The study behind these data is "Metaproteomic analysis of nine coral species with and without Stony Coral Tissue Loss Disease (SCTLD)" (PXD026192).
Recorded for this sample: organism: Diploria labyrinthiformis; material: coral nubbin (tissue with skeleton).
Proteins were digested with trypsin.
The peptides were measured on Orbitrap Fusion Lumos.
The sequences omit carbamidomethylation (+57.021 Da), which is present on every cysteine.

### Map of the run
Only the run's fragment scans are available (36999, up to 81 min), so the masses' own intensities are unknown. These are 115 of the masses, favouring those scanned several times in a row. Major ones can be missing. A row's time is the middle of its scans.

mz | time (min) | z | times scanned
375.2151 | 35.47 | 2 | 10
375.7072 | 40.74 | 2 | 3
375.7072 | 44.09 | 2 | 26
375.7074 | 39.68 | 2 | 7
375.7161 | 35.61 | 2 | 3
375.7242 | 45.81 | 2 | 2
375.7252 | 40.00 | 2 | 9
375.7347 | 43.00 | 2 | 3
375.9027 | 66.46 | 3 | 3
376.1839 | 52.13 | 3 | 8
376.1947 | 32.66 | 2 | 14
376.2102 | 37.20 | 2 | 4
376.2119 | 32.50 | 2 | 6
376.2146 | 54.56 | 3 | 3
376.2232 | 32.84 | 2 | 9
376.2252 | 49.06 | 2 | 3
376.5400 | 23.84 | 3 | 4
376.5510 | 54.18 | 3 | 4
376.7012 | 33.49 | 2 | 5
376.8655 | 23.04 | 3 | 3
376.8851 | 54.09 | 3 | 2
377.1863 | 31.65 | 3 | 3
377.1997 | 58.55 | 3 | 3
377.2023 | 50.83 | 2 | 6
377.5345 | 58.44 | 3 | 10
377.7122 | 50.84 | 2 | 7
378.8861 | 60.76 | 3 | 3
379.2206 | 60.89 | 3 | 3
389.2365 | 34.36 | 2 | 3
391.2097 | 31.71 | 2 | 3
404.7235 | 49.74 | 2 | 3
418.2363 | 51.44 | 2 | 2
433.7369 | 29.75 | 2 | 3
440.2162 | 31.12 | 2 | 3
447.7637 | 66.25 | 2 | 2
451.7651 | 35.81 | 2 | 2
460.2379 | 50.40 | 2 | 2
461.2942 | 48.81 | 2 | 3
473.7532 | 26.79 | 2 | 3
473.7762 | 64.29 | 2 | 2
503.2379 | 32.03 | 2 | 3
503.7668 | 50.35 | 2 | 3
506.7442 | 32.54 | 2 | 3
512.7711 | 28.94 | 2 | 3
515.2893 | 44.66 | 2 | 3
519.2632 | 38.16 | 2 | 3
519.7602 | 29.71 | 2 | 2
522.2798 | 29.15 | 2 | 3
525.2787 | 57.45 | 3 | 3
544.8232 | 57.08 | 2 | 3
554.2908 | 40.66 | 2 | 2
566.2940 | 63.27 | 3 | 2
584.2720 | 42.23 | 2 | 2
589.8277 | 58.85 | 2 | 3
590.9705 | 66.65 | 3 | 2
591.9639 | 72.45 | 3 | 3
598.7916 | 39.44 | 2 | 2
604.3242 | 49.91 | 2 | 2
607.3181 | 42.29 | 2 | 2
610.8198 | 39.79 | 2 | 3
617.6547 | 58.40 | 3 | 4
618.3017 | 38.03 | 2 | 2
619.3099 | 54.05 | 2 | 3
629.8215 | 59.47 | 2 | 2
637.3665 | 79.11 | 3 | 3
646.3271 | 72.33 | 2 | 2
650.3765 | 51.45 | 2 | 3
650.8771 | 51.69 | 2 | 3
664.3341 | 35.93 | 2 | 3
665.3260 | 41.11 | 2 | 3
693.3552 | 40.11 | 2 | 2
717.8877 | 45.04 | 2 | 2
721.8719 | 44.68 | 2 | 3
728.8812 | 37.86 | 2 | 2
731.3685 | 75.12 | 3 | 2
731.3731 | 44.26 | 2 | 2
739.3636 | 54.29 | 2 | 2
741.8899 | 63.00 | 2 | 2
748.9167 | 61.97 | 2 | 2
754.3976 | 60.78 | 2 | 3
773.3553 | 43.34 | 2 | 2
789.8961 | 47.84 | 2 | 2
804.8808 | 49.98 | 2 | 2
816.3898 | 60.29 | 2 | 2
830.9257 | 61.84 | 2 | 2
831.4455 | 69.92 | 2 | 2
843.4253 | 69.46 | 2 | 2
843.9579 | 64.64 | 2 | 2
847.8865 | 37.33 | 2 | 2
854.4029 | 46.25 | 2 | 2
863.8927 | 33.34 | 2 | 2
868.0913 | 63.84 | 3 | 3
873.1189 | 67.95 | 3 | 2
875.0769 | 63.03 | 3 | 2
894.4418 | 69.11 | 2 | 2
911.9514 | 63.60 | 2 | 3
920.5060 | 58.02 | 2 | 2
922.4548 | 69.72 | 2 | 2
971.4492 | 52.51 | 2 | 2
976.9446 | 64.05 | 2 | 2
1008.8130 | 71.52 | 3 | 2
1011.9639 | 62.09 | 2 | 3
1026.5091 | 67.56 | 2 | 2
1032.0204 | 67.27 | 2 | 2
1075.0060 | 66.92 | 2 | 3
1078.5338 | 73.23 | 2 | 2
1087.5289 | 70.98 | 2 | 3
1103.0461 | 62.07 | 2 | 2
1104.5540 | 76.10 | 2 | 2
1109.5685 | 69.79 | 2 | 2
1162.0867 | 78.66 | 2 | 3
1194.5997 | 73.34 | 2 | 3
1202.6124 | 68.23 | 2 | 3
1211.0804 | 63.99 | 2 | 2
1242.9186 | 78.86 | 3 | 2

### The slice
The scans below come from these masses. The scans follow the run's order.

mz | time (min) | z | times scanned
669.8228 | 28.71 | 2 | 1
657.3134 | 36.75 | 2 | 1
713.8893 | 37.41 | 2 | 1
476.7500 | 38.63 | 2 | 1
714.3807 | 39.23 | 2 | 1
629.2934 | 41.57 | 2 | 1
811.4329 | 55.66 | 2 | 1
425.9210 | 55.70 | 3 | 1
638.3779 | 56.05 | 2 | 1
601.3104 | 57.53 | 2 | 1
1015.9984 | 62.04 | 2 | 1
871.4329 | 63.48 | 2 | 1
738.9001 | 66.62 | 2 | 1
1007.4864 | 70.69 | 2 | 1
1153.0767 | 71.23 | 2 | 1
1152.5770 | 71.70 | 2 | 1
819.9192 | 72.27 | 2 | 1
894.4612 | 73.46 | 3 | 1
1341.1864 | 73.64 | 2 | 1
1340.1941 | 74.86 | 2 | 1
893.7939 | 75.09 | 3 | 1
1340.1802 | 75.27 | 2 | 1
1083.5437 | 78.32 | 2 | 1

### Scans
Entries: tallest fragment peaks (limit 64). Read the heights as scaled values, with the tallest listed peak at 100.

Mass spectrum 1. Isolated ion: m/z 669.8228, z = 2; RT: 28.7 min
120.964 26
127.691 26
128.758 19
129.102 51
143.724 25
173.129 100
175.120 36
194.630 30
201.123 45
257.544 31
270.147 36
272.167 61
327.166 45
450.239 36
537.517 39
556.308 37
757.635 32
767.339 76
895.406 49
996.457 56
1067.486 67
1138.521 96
Identified fragments: 175.120 = y1, 450.239 = y4, 767.339 = y7, 895.406 = y8, 996.457 = y9, 1067.486 = y10, 1138.521 = y11, 201.123 = b2, 272.167 = b3, 173.129 = a2
Top candidate: TVAATQMN[+0.9840]ATSSR
Reliability: likely, 80%
Other contenders: -

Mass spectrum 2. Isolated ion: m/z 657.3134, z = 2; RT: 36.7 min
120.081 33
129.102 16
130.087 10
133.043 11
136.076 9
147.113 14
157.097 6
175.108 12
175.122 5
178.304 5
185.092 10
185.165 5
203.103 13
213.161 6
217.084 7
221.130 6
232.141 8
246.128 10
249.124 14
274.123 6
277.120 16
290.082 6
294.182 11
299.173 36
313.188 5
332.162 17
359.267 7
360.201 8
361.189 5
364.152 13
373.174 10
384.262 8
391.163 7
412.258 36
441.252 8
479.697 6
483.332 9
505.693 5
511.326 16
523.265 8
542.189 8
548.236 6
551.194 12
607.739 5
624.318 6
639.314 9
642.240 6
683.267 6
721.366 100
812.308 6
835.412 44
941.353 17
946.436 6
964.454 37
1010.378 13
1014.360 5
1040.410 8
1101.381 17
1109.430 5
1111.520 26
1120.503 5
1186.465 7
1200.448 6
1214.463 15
Identified fragments: 175.122 = y1, 232.141 = y2, 360.201 = y4, 523.265 = y5, 624.318 = y6, 721.366 = y7, 361.189 = y7 2+, 835.412 = y8, 964.454 = y9, 1111.520 = y10, 203.103 = b2, 946.436 = y9-H2O, 185.092 = b2-H2O, 332.162 = b3-H2O, 175.108 = a2, 221.130 = int. TF-CO, 249.124 = int. TF, 277.120 = int. FE, 391.163 = int. FEN, 120.081 = imm(F), 136.076 = imm(Y)
Top candidate: TTFENPTYAGGR
Reliability: confident, 99%
Other contenders: -

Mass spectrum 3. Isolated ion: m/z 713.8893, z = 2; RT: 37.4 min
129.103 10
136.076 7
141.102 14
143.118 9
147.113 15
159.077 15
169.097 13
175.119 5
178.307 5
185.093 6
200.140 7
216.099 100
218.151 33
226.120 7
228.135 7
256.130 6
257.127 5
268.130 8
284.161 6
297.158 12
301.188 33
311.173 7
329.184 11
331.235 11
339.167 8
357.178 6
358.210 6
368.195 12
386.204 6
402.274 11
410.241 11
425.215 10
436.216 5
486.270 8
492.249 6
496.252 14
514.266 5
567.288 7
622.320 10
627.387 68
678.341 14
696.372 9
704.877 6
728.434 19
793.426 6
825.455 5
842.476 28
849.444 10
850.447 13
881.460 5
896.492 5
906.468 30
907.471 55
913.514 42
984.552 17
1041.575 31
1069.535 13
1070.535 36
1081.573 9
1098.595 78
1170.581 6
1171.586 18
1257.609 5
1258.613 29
Identified fragments: 147.113 = y1, 218.151 = y2, 331.235 = y3, 402.274 = y4, 627.387 = y6, 728.434 = y7, 842.476 = y8, 913.514 = y9, 984.552 = y10, 1041.575 = y11, 1098.595 = y12, 159.077 = b2, 216.099 = b3, 329.184 = b4, 386.204 = b5, 514.266 = b7, 129.103 = y1-H2O, 200.140 = y2-H2O, 825.455 = y8-NH3, 896.492 = y9-NH3, 1081.573 = y12-NH3, 311.173 = b4-H2O, 368.195 = b5-H2O, 425.215 = b6-H2O, 496.252 = b7-H2O, 567.288 = b8-H2O, 301.188 = a4, 358.210 = a5, 486.270 = a7, 704.877 = precursor-H2O 2+, 226.120 = int. PQ, 228.135 = int. GGL, 257.127 = int. AAN, 297.158 = int. PQA, 410.241 = int. PQAI
Top candidate: TGGLGGAANTPQAIAK
Reliability: confident, 99%
Other contenders: -

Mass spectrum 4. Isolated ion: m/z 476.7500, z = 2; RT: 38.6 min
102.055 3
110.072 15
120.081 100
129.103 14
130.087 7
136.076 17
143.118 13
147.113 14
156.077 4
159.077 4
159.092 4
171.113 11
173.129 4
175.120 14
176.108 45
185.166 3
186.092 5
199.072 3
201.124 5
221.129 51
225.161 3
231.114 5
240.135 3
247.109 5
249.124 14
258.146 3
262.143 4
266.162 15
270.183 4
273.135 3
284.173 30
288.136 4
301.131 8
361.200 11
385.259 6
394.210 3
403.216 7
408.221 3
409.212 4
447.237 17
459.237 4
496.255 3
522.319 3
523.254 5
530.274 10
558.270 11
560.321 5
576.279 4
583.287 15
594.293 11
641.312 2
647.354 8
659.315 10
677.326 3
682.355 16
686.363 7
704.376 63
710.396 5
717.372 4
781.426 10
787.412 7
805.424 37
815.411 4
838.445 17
Identified fragments: 147.113 = y1, 284.173 = y2, 447.237 = y3, 560.321 = y4, 647.354 = y5, 704.376 = y6, 805.424 = y7, 403.216 = y7 2+, 249.124 = b2, 129.103 = y1-H2O, 130.087 = y1-NH3, 266.162 = y2-H2O, 686.363 = y6-H2O, 787.412 = y7-H2O, 394.210 = y7-H2O 2+, 231.114 = b2-H2O, 288.136 = b3-H2O, 221.129 = a2, 159.077 = int. TG, 173.129 = int. SI-CO, 201.124 = int. SI, 240.135 = int. GSI-H2O, 258.146 = int. GSI, 273.135 = int. YH-CO, 301.131 = int. YH, 110.072 = imm(H), 120.081 = imm(F), 136.076 = imm(Y)
Top candidate: FTGSIYHK
Reliability: confident, 99%
Other contenders: -

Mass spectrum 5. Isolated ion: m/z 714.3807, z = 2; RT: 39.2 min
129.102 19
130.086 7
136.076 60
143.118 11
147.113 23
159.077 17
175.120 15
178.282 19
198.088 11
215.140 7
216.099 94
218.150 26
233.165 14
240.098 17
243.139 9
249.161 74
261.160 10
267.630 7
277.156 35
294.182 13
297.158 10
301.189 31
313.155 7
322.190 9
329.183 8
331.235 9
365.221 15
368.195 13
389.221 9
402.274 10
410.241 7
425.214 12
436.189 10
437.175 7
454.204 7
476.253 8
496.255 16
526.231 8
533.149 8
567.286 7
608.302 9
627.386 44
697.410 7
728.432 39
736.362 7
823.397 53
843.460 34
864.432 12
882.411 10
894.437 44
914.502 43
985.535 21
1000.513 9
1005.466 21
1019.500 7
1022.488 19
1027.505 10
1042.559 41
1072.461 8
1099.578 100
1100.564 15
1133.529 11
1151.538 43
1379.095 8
Against scan 3, the neutral mass is about 0.98 Da heavier. Recurring here: scan 3's b3, b4, y1, y2, y3, y4, y6 and y7. Shifted by that mass: scan 3's y8 to 843.460, y9 to 914.502, y10 to 985.535, y11 to 1042.559, y12 to 1099.578.
Identified fragments: 147.113 = y1, 218.150 = y2, 331.235 = y3, 402.274 = y4, 627.386 = y6, 728.432 = y7, 843.460 = y8, 914.502 = y9, 985.535 = y10, 1042.559 = y11, 1099.578 = y12, 159.077 = b2, 216.099 = b3, 329.183 = b4, 129.102 = y1-H2O, 130.086 = y1-NH3, 198.088 = b3-H2O, 368.195 = b5-H2O, 425.214 = b6-H2O, 496.255 = b7-H2O, 567.286 = b8-H2O, 301.189 = a4, 297.158 = int. PQA, 410.241 = int. PQAI
Top candidate: TGGLGGAAN[+0.9840]TPQAIAK
Reliability: confident, 99%
Other contenders: -

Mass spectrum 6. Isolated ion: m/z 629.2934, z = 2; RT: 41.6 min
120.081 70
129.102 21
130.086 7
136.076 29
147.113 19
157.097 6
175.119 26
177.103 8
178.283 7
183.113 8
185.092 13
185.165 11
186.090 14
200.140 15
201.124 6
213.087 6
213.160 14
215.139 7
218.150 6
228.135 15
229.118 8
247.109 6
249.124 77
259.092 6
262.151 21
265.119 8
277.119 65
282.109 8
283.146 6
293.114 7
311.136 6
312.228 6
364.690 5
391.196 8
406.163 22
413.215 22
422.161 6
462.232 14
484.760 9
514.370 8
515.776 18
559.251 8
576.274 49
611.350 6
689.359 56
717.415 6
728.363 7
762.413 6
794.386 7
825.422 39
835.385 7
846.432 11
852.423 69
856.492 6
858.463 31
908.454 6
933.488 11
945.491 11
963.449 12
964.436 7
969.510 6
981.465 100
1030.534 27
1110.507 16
Identified fragments: 175.119 = y1, 262.151 = y2, 391.196 = y3, 462.232 = y4, 576.274 = y5, 689.359 = y6, 852.423 = y7, 981.465 = y8, 1110.507 = y9, 277.119 = b2, 406.163 = b3, 559.251 = y5-NH3, 963.449 = y8-H2O, 964.436 = y8-NH3, 249.124 = a2, 186.090 = int. NA, 200.140 = int. LN-CO, 228.135 = int. LN, 259.092 = int. EE, 265.119 = int. EY-CO, 293.114 = int. EY, 120.081 = imm(F), 136.076 = imm(Y)
Top candidate: FEEYLNAESR
Reliability: confident, 99%
Other contenders: -

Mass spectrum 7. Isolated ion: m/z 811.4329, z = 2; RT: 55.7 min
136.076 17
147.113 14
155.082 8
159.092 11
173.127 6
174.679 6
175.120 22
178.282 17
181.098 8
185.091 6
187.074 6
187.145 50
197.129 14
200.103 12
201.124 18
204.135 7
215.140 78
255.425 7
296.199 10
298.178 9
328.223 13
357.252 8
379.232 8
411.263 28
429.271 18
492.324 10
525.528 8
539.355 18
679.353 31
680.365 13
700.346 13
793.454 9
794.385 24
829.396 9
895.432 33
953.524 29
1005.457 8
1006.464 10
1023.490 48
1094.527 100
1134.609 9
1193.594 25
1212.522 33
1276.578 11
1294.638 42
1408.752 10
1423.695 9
Identified fragments: 175.120 = y1, 679.353 = y6, 794.385 = y7, 895.432 = y8, 1023.490 = y9, 1094.527 = y10, 1193.594 = y11, 1294.638 = y12, 215.140 = b2, 328.223 = b3, 429.271 = b4, 1006.464 = y9-NH3, 197.129 = b2-H2O, 411.263 = b4-H2O, 187.145 = a2, 173.127 = int. TV-CO, 200.103 = int. AQ, 201.124 = int. TV, 136.076 = imm(Y)
Top candidate: TLITVAQTDGNYLGR
Reliability: confident, 99%
Other contenders: -

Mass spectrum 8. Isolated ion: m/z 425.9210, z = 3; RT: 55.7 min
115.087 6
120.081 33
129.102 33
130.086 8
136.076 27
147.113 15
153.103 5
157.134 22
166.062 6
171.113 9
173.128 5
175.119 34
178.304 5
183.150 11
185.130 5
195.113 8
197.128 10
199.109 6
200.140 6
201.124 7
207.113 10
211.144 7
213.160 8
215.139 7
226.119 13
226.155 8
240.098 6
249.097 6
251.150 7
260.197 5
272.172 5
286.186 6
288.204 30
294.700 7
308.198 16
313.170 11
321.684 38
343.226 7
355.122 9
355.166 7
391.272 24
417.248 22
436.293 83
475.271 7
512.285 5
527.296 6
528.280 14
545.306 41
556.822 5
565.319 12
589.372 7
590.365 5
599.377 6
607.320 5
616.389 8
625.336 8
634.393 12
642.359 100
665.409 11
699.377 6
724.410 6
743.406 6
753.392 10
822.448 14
Identified fragments: 175.119 = y1, 288.204 = y2, 417.248 = y3, 545.306 = y4, 642.359 = y5, 321.684 = y5 2+, 743.406 = y6, 226.155 = b2, 436.293 = b4, 634.393 = b6, 527.296 = y4-H2O, 528.280 = y4-NH3, 625.336 = y5-NH3, 313.170 = y5-NH3 2+, 822.448 = y7-H2O, 565.319 = y10-H2O 2+, 153.103 = b3-H2O 2+, 616.389 = b6-H2O, 171.113 = int. PT-CO, 183.150 = int. PL-CO, 195.113 = int. PP, 199.109 = int. PT, 211.144 = int. PL, 226.119 = int. PQ, 308.198 = int. PPL
Top candidate: KPPLPTPQELR
Reliability: confident, 99%
Other contenders: -

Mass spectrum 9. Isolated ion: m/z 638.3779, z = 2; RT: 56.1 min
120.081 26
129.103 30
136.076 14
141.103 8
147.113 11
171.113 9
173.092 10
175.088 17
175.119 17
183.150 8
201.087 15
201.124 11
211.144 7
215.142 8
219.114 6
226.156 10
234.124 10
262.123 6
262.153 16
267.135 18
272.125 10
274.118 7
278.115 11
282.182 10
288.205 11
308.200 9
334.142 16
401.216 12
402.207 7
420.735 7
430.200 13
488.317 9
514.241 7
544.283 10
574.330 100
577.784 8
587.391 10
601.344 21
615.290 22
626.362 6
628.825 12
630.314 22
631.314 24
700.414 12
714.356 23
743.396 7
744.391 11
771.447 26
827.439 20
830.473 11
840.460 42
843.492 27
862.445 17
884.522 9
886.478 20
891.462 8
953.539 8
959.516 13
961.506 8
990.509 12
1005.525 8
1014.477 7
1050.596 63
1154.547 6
Same neutral mass as scan 8, in a different charge state and at about the same time. Recurring here: scan 8's b2, y1 and y2.
Identified fragments: 175.119 = y1, 288.205 = y2, 840.460 = y7, 420.735 = y7 2+, 953.539 = y8, 1050.596 = y9, 574.330 = y10 2+, 226.156 = b2, 308.200 = int. PPL
Top candidate: KPPLPTPQELR
Reliability: confident, 99%
Other contenders: -

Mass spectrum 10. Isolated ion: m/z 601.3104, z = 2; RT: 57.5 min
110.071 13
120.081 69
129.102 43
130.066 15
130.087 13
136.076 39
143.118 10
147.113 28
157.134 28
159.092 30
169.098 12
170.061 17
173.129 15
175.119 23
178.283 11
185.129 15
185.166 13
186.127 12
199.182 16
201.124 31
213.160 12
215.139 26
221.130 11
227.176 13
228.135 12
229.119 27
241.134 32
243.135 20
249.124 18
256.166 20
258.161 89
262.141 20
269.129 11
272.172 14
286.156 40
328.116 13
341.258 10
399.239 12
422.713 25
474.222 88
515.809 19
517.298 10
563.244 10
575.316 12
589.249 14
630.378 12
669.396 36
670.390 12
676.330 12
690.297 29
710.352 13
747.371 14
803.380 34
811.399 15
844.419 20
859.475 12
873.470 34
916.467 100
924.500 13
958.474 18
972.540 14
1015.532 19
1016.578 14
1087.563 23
Identified fragments: 147.113 = y1, 262.141 = y2, 474.222 = y4, 589.249 = y5, 690.297 = y6, 803.380 = y7, 916.467 = y8, 1015.532 = y9, 286.156 = b2, 399.239 = b3, 129.102 = y1-H2O, 130.087 = y1-NH3, 258.161 = a2, 328.116 = int. DPD, 159.092 = imm(W)
Top candidate: WVLLTDPDDK
Reliability: confident, 99%
Other contenders: -

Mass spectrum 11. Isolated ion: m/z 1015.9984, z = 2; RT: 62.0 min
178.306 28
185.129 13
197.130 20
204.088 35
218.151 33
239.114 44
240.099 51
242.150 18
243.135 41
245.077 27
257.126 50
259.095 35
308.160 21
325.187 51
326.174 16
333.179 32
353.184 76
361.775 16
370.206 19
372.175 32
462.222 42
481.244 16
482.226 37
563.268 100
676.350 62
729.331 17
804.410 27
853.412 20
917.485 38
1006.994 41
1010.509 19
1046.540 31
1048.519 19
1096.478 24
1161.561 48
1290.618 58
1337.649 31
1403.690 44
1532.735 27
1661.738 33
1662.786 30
Identified fragments: 218.151 = y2, 333.179 = y3, 462.222 = y4, 563.268 = y5, 676.350 = y6, 804.410 = y7, 917.485 = y8, 1046.540 = y9, 1161.561 = y10, 1290.618 = y11, 1403.690 = y12, 1532.735 = y13, 257.126 = b2, 370.206 = b3, 239.114 = b2-H2O, 240.099 = b2-NH3, 353.184 = b3-NH3, 481.244 = b4-H2O, 482.226 = b4-NH3, 1096.478 = b9-H2O, 1337.649 = b11-H2O, 1006.994 = precursor-H2O 2+, 242.150 = int. QI, 243.135 = int. IE, 245.077 = int. ED, 259.095 = int. EE, 372.175 = int. IEE
Top candidate: QQIEELEDELQITEDAK
Reliability: confident, 99%
Other contenders: -

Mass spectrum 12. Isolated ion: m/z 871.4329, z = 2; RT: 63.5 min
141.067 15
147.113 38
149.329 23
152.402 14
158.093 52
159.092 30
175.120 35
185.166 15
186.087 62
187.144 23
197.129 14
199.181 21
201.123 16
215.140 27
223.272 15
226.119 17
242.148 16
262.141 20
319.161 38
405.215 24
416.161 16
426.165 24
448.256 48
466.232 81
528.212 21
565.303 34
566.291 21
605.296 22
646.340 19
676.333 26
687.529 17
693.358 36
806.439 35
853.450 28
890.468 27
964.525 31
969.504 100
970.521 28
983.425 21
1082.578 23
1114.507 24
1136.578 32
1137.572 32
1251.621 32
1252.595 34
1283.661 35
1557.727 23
Identified fragments: 147.113 = y1, 262.141 = y2, 319.161 = y3, 466.232 = y4, 565.303 = y5, 693.358 = y6, 806.439 = y7, 969.504 = y8, 1082.578 = y9, 1283.661 = y11, 186.087 = b2, 676.333 = y6-NH3, 528.212 = b6-H2O, 158.093 = a2, 242.148 = int. LQ, 405.215 = int. YLQ
Top candidate: NAGTDSNIYLQVFGDK
Reliability: probable, 90%
Other contenders: -

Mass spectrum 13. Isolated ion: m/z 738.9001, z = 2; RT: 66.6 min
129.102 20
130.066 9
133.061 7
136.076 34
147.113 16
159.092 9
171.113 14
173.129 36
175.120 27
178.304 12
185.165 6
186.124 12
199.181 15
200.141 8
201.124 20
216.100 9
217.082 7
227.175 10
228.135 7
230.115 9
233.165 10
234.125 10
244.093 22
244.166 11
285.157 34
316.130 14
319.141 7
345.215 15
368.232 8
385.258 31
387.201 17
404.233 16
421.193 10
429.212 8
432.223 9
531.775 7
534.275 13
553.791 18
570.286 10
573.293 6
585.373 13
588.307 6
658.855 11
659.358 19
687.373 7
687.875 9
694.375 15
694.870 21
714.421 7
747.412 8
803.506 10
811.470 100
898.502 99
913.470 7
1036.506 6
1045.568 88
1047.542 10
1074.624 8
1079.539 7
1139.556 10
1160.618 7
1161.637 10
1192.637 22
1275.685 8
Identified fragments: 175.120 = y1, 385.258 = y3, 585.373 = y5, 714.421 = y6, 811.470 = y7, 898.502 = y8, 1045.568 = y9, 1192.637 = y10, 171.113 = b2, 285.157 = b3, 432.223 = b4, 368.232 = y3-NH3, 588.307 = y10-NH3 2+, 404.233 = a4, 173.129 = int. TV-CO, 201.124 = int. TV, 319.141 = int. GNF
Top candidate: LGNFFSPETVPLR
Reliability: confident, 99%
Other contenders: -

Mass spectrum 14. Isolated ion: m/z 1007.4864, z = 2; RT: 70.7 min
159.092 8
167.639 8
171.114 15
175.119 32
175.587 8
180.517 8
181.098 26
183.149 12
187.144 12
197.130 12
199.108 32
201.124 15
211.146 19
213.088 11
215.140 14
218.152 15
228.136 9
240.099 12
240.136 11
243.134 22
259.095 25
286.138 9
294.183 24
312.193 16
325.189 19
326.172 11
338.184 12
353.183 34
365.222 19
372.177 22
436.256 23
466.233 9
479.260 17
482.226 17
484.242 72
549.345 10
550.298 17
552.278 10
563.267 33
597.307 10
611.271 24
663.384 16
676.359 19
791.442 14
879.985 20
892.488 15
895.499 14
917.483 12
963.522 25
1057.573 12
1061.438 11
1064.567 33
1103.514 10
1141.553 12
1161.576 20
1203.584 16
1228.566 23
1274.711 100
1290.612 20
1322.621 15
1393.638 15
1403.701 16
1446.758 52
Relative to scan 11, the neutral mass is about 17.02 Da lighter. Recurring here: scan 11's y2, y5, y6, y8, y10, y11 and y12. Moved by the same mass: that scan's b2 to 240.099, b3 to 353.183.
Identified fragments: 218.152 = y2, 563.267 = y5, 676.359 = y6, 917.483 = y8, 1161.576 = y10, 1290.612 = y11, 1403.701 = y12, 240.099 = b2, 353.183 = b3, 482.226 = b4, 611.271 = b5, 201.124 = y2-NH3, 325.189 = a3, 372.177 = int. IEE
Top candidate: [-17.0265]-QQIEELEDELQITEDAK
Reliability: confident, 99%
Other contenders: -

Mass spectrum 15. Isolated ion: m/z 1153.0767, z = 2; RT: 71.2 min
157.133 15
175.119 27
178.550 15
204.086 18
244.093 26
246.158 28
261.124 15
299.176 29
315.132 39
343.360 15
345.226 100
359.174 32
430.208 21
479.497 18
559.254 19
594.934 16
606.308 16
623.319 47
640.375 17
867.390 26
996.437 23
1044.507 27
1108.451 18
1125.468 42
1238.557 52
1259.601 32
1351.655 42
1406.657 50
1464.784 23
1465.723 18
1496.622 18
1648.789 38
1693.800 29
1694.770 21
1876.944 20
Identified fragments: 175.119 = y1, 345.226 = y3, 623.319 = y5, 867.390 = y7, 996.437 = y8, 1125.468 = y9, 1238.557 = y10, 1351.655 = y11, 1693.800 = y14, 299.176 = b3, 1108.451 = y9-NH3, 157.133 = a2, 244.093 = int. NE, 315.132 = int. NEA
Top candidate: AINEALNDLLIEEEDYN[+0.9840]GLR
Reliability: confident, 98%
Other contenders: -

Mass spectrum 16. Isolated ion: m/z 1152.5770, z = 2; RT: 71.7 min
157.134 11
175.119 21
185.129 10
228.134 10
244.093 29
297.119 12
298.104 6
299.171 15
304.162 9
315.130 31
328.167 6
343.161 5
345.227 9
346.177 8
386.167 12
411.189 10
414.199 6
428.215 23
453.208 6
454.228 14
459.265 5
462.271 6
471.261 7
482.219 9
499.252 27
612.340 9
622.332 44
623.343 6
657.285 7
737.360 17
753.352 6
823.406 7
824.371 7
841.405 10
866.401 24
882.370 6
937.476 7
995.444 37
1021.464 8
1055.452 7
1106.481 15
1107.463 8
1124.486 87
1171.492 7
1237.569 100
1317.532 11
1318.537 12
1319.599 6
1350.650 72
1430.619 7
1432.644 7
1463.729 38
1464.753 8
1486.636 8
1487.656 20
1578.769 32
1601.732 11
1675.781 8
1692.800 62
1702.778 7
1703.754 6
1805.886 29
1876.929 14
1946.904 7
Relative to scan 15, the neutral mass is about 1.00 Da lighter. Recurring here: that scan's b3, y1 and y3. Shifted by that mass: that scan's y5 to 622.332, y7 to 866.401, y8 to 995.444, y9 to 1124.486, y10 to 1237.569.
Identified fragments: 175.119 = y1, 345.227 = y3, 459.265 = y4, 622.332 = y5, 737.360 = y6, 866.401 = y7, 995.444 = y8, 1124.486 = y9, 1237.569 = y10, 1350.650 = y11, 1463.729 = y12, 1578.769 = y13, 1692.800 = y14, 1805.886 = y15, 1876.929 = y16, 185.129 = b2, 299.171 = b3, 428.215 = b4, 499.252 = b5, 612.340 = b6, 841.405 = b8, 1106.481 = y9-H2O, 1107.463 = y9-NH3, 1675.781 = y14-NH3, 411.189 = b4-NH3, 482.219 = b5-NH3, 824.371 = b8-NH3, 157.134 = a2, 228.134 = int. IN, 244.093 = int. NE, 297.119 = int. NEA-H2O, 315.130 = int. NEA, 343.161 = int. LND, 414.199 = int. ALND
Top candidate: AINEALNDLLIEEEDYNGLR
Reliability: confident, 99%
Other contenders: -

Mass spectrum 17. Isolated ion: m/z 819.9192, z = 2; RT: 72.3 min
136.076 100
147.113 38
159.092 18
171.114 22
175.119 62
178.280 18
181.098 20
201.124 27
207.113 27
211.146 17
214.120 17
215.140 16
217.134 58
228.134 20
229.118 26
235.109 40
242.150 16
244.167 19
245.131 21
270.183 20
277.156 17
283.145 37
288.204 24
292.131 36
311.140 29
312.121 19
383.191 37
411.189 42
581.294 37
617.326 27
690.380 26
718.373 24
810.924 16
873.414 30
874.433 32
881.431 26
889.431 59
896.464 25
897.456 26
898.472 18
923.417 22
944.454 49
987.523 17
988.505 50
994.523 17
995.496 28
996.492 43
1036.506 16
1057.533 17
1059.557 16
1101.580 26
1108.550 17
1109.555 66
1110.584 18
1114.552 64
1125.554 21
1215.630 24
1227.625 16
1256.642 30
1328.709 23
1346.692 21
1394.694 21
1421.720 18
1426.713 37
Identified fragments: 175.119 = y1, 889.431 = y7, 988.505 = y8, 1101.580 = y9, 1215.630 = y10, 1328.709 = y11, 311.140 = b2, 283.145 = a2, 810.924 = precursor-H2O 2+, 136.076 = imm(Y)
Top candidate: YFLNLVLVDEEER
Reliability: confident, 99%
Other contenders: -

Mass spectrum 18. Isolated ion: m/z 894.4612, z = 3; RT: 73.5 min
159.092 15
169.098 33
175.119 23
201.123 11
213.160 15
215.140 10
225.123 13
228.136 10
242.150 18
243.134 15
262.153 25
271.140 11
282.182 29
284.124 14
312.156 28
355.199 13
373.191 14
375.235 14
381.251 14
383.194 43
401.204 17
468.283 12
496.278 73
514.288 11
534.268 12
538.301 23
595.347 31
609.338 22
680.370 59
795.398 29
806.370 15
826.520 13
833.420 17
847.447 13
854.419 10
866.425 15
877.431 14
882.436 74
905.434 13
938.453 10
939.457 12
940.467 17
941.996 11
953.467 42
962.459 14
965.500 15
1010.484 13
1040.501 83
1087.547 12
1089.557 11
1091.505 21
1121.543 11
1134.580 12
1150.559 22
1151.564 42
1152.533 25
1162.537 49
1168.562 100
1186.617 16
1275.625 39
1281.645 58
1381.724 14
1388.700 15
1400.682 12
Identified fragments: 175.119 = y1, 262.153 = y2, 375.235 = y3, 538.301 = y4, 609.338 = y5, 680.370 = y6, 795.398 = y7, 882.436 = y8, 953.467 = y9, 1040.501 = y10, 1168.562 = y11, 1281.645 = y12, 312.156 = b3, 383.194 = b4, 496.278 = b5, 595.347 = b6, 1150.559 = y11-H2O, 866.425 = b9-H2O, 965.500 = b10-H2O, 355.199 = a4, 468.283 = a5, 169.098 = int. PA, 201.123 = int. IS, 213.160 = int. IV, 242.150 = int. IQ, 271.140 = int. GNV, 282.182 = int. PAI, 284.124 = int. DPA, 381.251 = int. PAIV
Top candidate: VDPAIVDSSVFGNVIQSASDAAYISR
Reliability: confident, 99%
Other contenders: -

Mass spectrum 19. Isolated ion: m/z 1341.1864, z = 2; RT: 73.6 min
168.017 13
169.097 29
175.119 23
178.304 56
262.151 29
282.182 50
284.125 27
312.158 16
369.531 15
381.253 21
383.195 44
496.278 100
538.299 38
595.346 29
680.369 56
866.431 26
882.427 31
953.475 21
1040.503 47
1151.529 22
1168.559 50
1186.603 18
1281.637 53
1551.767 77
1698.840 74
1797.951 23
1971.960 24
Same neutral mass as scan 18, at another charge and at about the same time. Recurring here: scan 18's y2, y4, y6, y8, y9, y10, y11 and y12.
Identified fragments: 175.119 = y1, 262.151 = y2, 538.299 = y4, 680.369 = y6, 882.427 = y8, 953.475 = y9, 1040.503 = y10, 1168.559 = y11, 1281.637 = y12, 1551.767 = y15, 1698.840 = y16, 1971.960 = y19, 312.158 = b3, 383.195 = b4, 496.278 = b5, 595.346 = b6, 1151.529 = y11-NH3, 866.431 = b9-H2O, 169.097 = int. PA, 282.182 = int. PAI, 284.125 = int. DPA
Top candidate: VDPAIVDSSVFGNVIQSASDAAYISR
Reliability: confident, 99%
Other contenders: -

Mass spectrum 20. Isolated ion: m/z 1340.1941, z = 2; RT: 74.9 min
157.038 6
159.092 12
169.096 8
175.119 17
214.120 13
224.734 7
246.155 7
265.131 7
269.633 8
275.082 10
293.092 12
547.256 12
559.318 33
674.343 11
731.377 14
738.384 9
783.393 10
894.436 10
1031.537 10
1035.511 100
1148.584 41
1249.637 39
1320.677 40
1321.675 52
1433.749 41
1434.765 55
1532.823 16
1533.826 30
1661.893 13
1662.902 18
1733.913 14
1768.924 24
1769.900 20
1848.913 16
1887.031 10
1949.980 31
Identified fragments: 175.119 = y1, 246.155 = y2, 559.318 = y5, 674.343 = y6, 1035.511 = y9, 1148.584 = y10, 1249.637 = y11, 1320.677 = y12, 1433.749 = y13, 1532.823 = y14, 1661.893 = y15, 1031.537 = y19 2+, 214.120 = b3, 547.256 = b6, 731.377 = b8, 1321.675 = y12 13C, 1434.765 = y13 13C, 1533.826 = y14 13C, 1662.902 = y15 13C
Top candidate: AAAFEGALTDAEVLATLPTYDEAIAR
Reliability: probable, 90%
Other contenders: -

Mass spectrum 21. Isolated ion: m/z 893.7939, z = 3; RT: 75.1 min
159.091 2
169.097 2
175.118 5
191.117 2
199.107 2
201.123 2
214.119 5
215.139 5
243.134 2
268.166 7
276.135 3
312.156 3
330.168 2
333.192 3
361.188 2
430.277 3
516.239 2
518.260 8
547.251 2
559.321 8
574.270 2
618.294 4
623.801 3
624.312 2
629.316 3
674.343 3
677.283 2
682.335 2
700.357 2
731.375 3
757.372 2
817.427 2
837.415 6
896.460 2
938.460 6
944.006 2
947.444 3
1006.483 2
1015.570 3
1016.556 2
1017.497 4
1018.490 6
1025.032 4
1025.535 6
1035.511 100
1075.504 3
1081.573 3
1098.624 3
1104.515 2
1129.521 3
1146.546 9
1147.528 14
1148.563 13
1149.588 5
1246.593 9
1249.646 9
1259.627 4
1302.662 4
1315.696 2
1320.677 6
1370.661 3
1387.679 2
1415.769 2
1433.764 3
The same neutral mass as scan 20, in a different charge state and at about the same time. Recurring here: scan 20's b8, y1, y5, y6, y9, y11, y12 and y13.
Identified fragments: 175.118 = y1, 430.277 = y4, 559.321 = y5, 674.343 = y6, 837.415 = y7, 938.460 = y8, 1035.511 = y9, 518.260 = y9 2+, 1249.646 = y11, 1320.677 = y12, 1433.764 = y13, 214.119 = b3, 361.188 = b4, 547.251 = b6, 618.294 = b7, 731.375 = b8, 947.444 = b10, 1018.490 = b11, 1147.528 = b12, 1246.593 = b13, 1017.497 = y9-H2O, 1302.662 = y12-H2O, 1415.769 = y13-H2O, 1129.521 = b12-H2O, 333.192 = a4, 199.107 = int. PT, 215.139 = int. LT, 312.156 = int. LTD-H2O, 330.168 = int. LTD, 677.283 = int. PTYDEA
Top candidate: AAAFEGALTDAEVLATLPTYDEAIAR
Reliability: confident, 99%
Other contenders: -

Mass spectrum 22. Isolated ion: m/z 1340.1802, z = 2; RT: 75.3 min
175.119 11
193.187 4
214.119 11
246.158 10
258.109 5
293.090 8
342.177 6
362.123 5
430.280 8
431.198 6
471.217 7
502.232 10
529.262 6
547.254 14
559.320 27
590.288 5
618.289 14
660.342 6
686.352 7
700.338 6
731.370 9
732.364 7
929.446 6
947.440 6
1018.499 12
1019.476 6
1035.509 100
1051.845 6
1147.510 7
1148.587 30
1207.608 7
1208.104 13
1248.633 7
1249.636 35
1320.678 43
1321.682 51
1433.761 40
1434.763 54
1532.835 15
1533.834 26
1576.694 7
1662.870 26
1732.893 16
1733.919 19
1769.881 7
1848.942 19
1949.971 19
Same neutral mass as scan 21, in a different charge state and at about the same time. Recurring here: scan 21's b12, y1, y4, y5, y9, y11, y12 and y13.
Identified fragments: 175.119 = y1, 246.158 = y2, 430.280 = y4, 559.320 = y5, 1035.509 = y9, 1148.587 = y10, 1249.636 = y11, 1320.678 = y12, 1433.761 = y13, 1532.835 = y14, 1732.893 = y16, 214.119 = b3, 547.254 = b6, 618.289 = b7, 731.370 = b8, 947.440 = b10, 1018.499 = b11, 1147.510 = b12, 929.446 = b10-H2O, 258.109 = int. EGA, 1321.682 = y12 13C, 1434.763 = y13 13C, 1533.834 = y14 13C
Top candidate: AAAFEGALTDAEVLATLPTYDEAIAR
Reliability: confident, 99%
Other contenders: -

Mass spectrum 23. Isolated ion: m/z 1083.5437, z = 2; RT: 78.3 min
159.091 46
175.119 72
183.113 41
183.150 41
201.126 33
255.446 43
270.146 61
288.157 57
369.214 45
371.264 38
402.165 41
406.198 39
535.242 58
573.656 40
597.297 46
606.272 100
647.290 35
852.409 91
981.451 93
Identified fragments: 406.198 = y4, 535.242 = y5, 606.272 = y6, 852.409 = y8, 981.451 = y9, 288.157 = b3, 270.146 = b3-H2O, 369.214 = b4-H2O, 183.113 = int. VT-H2O, 201.126 = int. VT
Top candidate: SVTVNGATNVQIEFVAEDGSK picked at isotope +1
Reliability: possible, 45%
Other contenders: SVTVN[+0.9840]GATNVQIEFVAEDGSK - unlikely, 30%; SVTVNGATN[+0.9840]VQIEFVAEDGSK - unlikely, 10%
The 1 Da shift has two readings: isotope or deamidation.

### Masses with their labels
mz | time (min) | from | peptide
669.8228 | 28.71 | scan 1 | TVAATQMN[+0.9840]ATSSR (uncertain)
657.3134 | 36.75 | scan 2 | TTFENPTYAGGR
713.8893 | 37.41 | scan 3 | TGGLGGAANTPQAIAK
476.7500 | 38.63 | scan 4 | FTGSIYHK
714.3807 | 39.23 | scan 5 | TGGLGGAAN[+0.9840]TPQAIAK
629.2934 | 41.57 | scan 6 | FEEYLNAESR
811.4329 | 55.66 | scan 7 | TLITVAQTDGNYLGR
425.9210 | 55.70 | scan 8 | KPPLPTPQELR
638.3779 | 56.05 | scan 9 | KPPLPTPQELR
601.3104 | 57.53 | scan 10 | WVLLTDPDDK
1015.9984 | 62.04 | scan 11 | QQIEELEDELQITEDAK
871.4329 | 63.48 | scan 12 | NAGTDSNIYLQVFGDK
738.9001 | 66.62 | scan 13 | LGNFFSPETVPLR
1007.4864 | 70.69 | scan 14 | [-17.0265]-QQIEELEDELQITEDAK
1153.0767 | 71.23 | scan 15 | AINEALNDLLIEEEDYN[+0.9840]GLR
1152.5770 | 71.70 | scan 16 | AINEALNDLLIEEEDYNGLR
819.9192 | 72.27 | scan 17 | YFLNLVLVDEEER
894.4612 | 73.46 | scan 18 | VDPAIVDSSVFGNVIQSASDAAYISR
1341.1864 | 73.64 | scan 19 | VDPAIVDSSVFGNVIQSASDAAYISR
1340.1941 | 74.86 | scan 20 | AAAFEGALTDAEVLATLPTYDEAIAR
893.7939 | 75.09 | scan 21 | AAAFEGALTDAEVLATLPTYDEAIAR
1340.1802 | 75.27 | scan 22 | AAAFEGALTDAEVLATLPTYDEAIAR
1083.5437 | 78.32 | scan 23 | SVTVNGATNVQIEFVAEDGSK picked at isotope +1 (uncertain)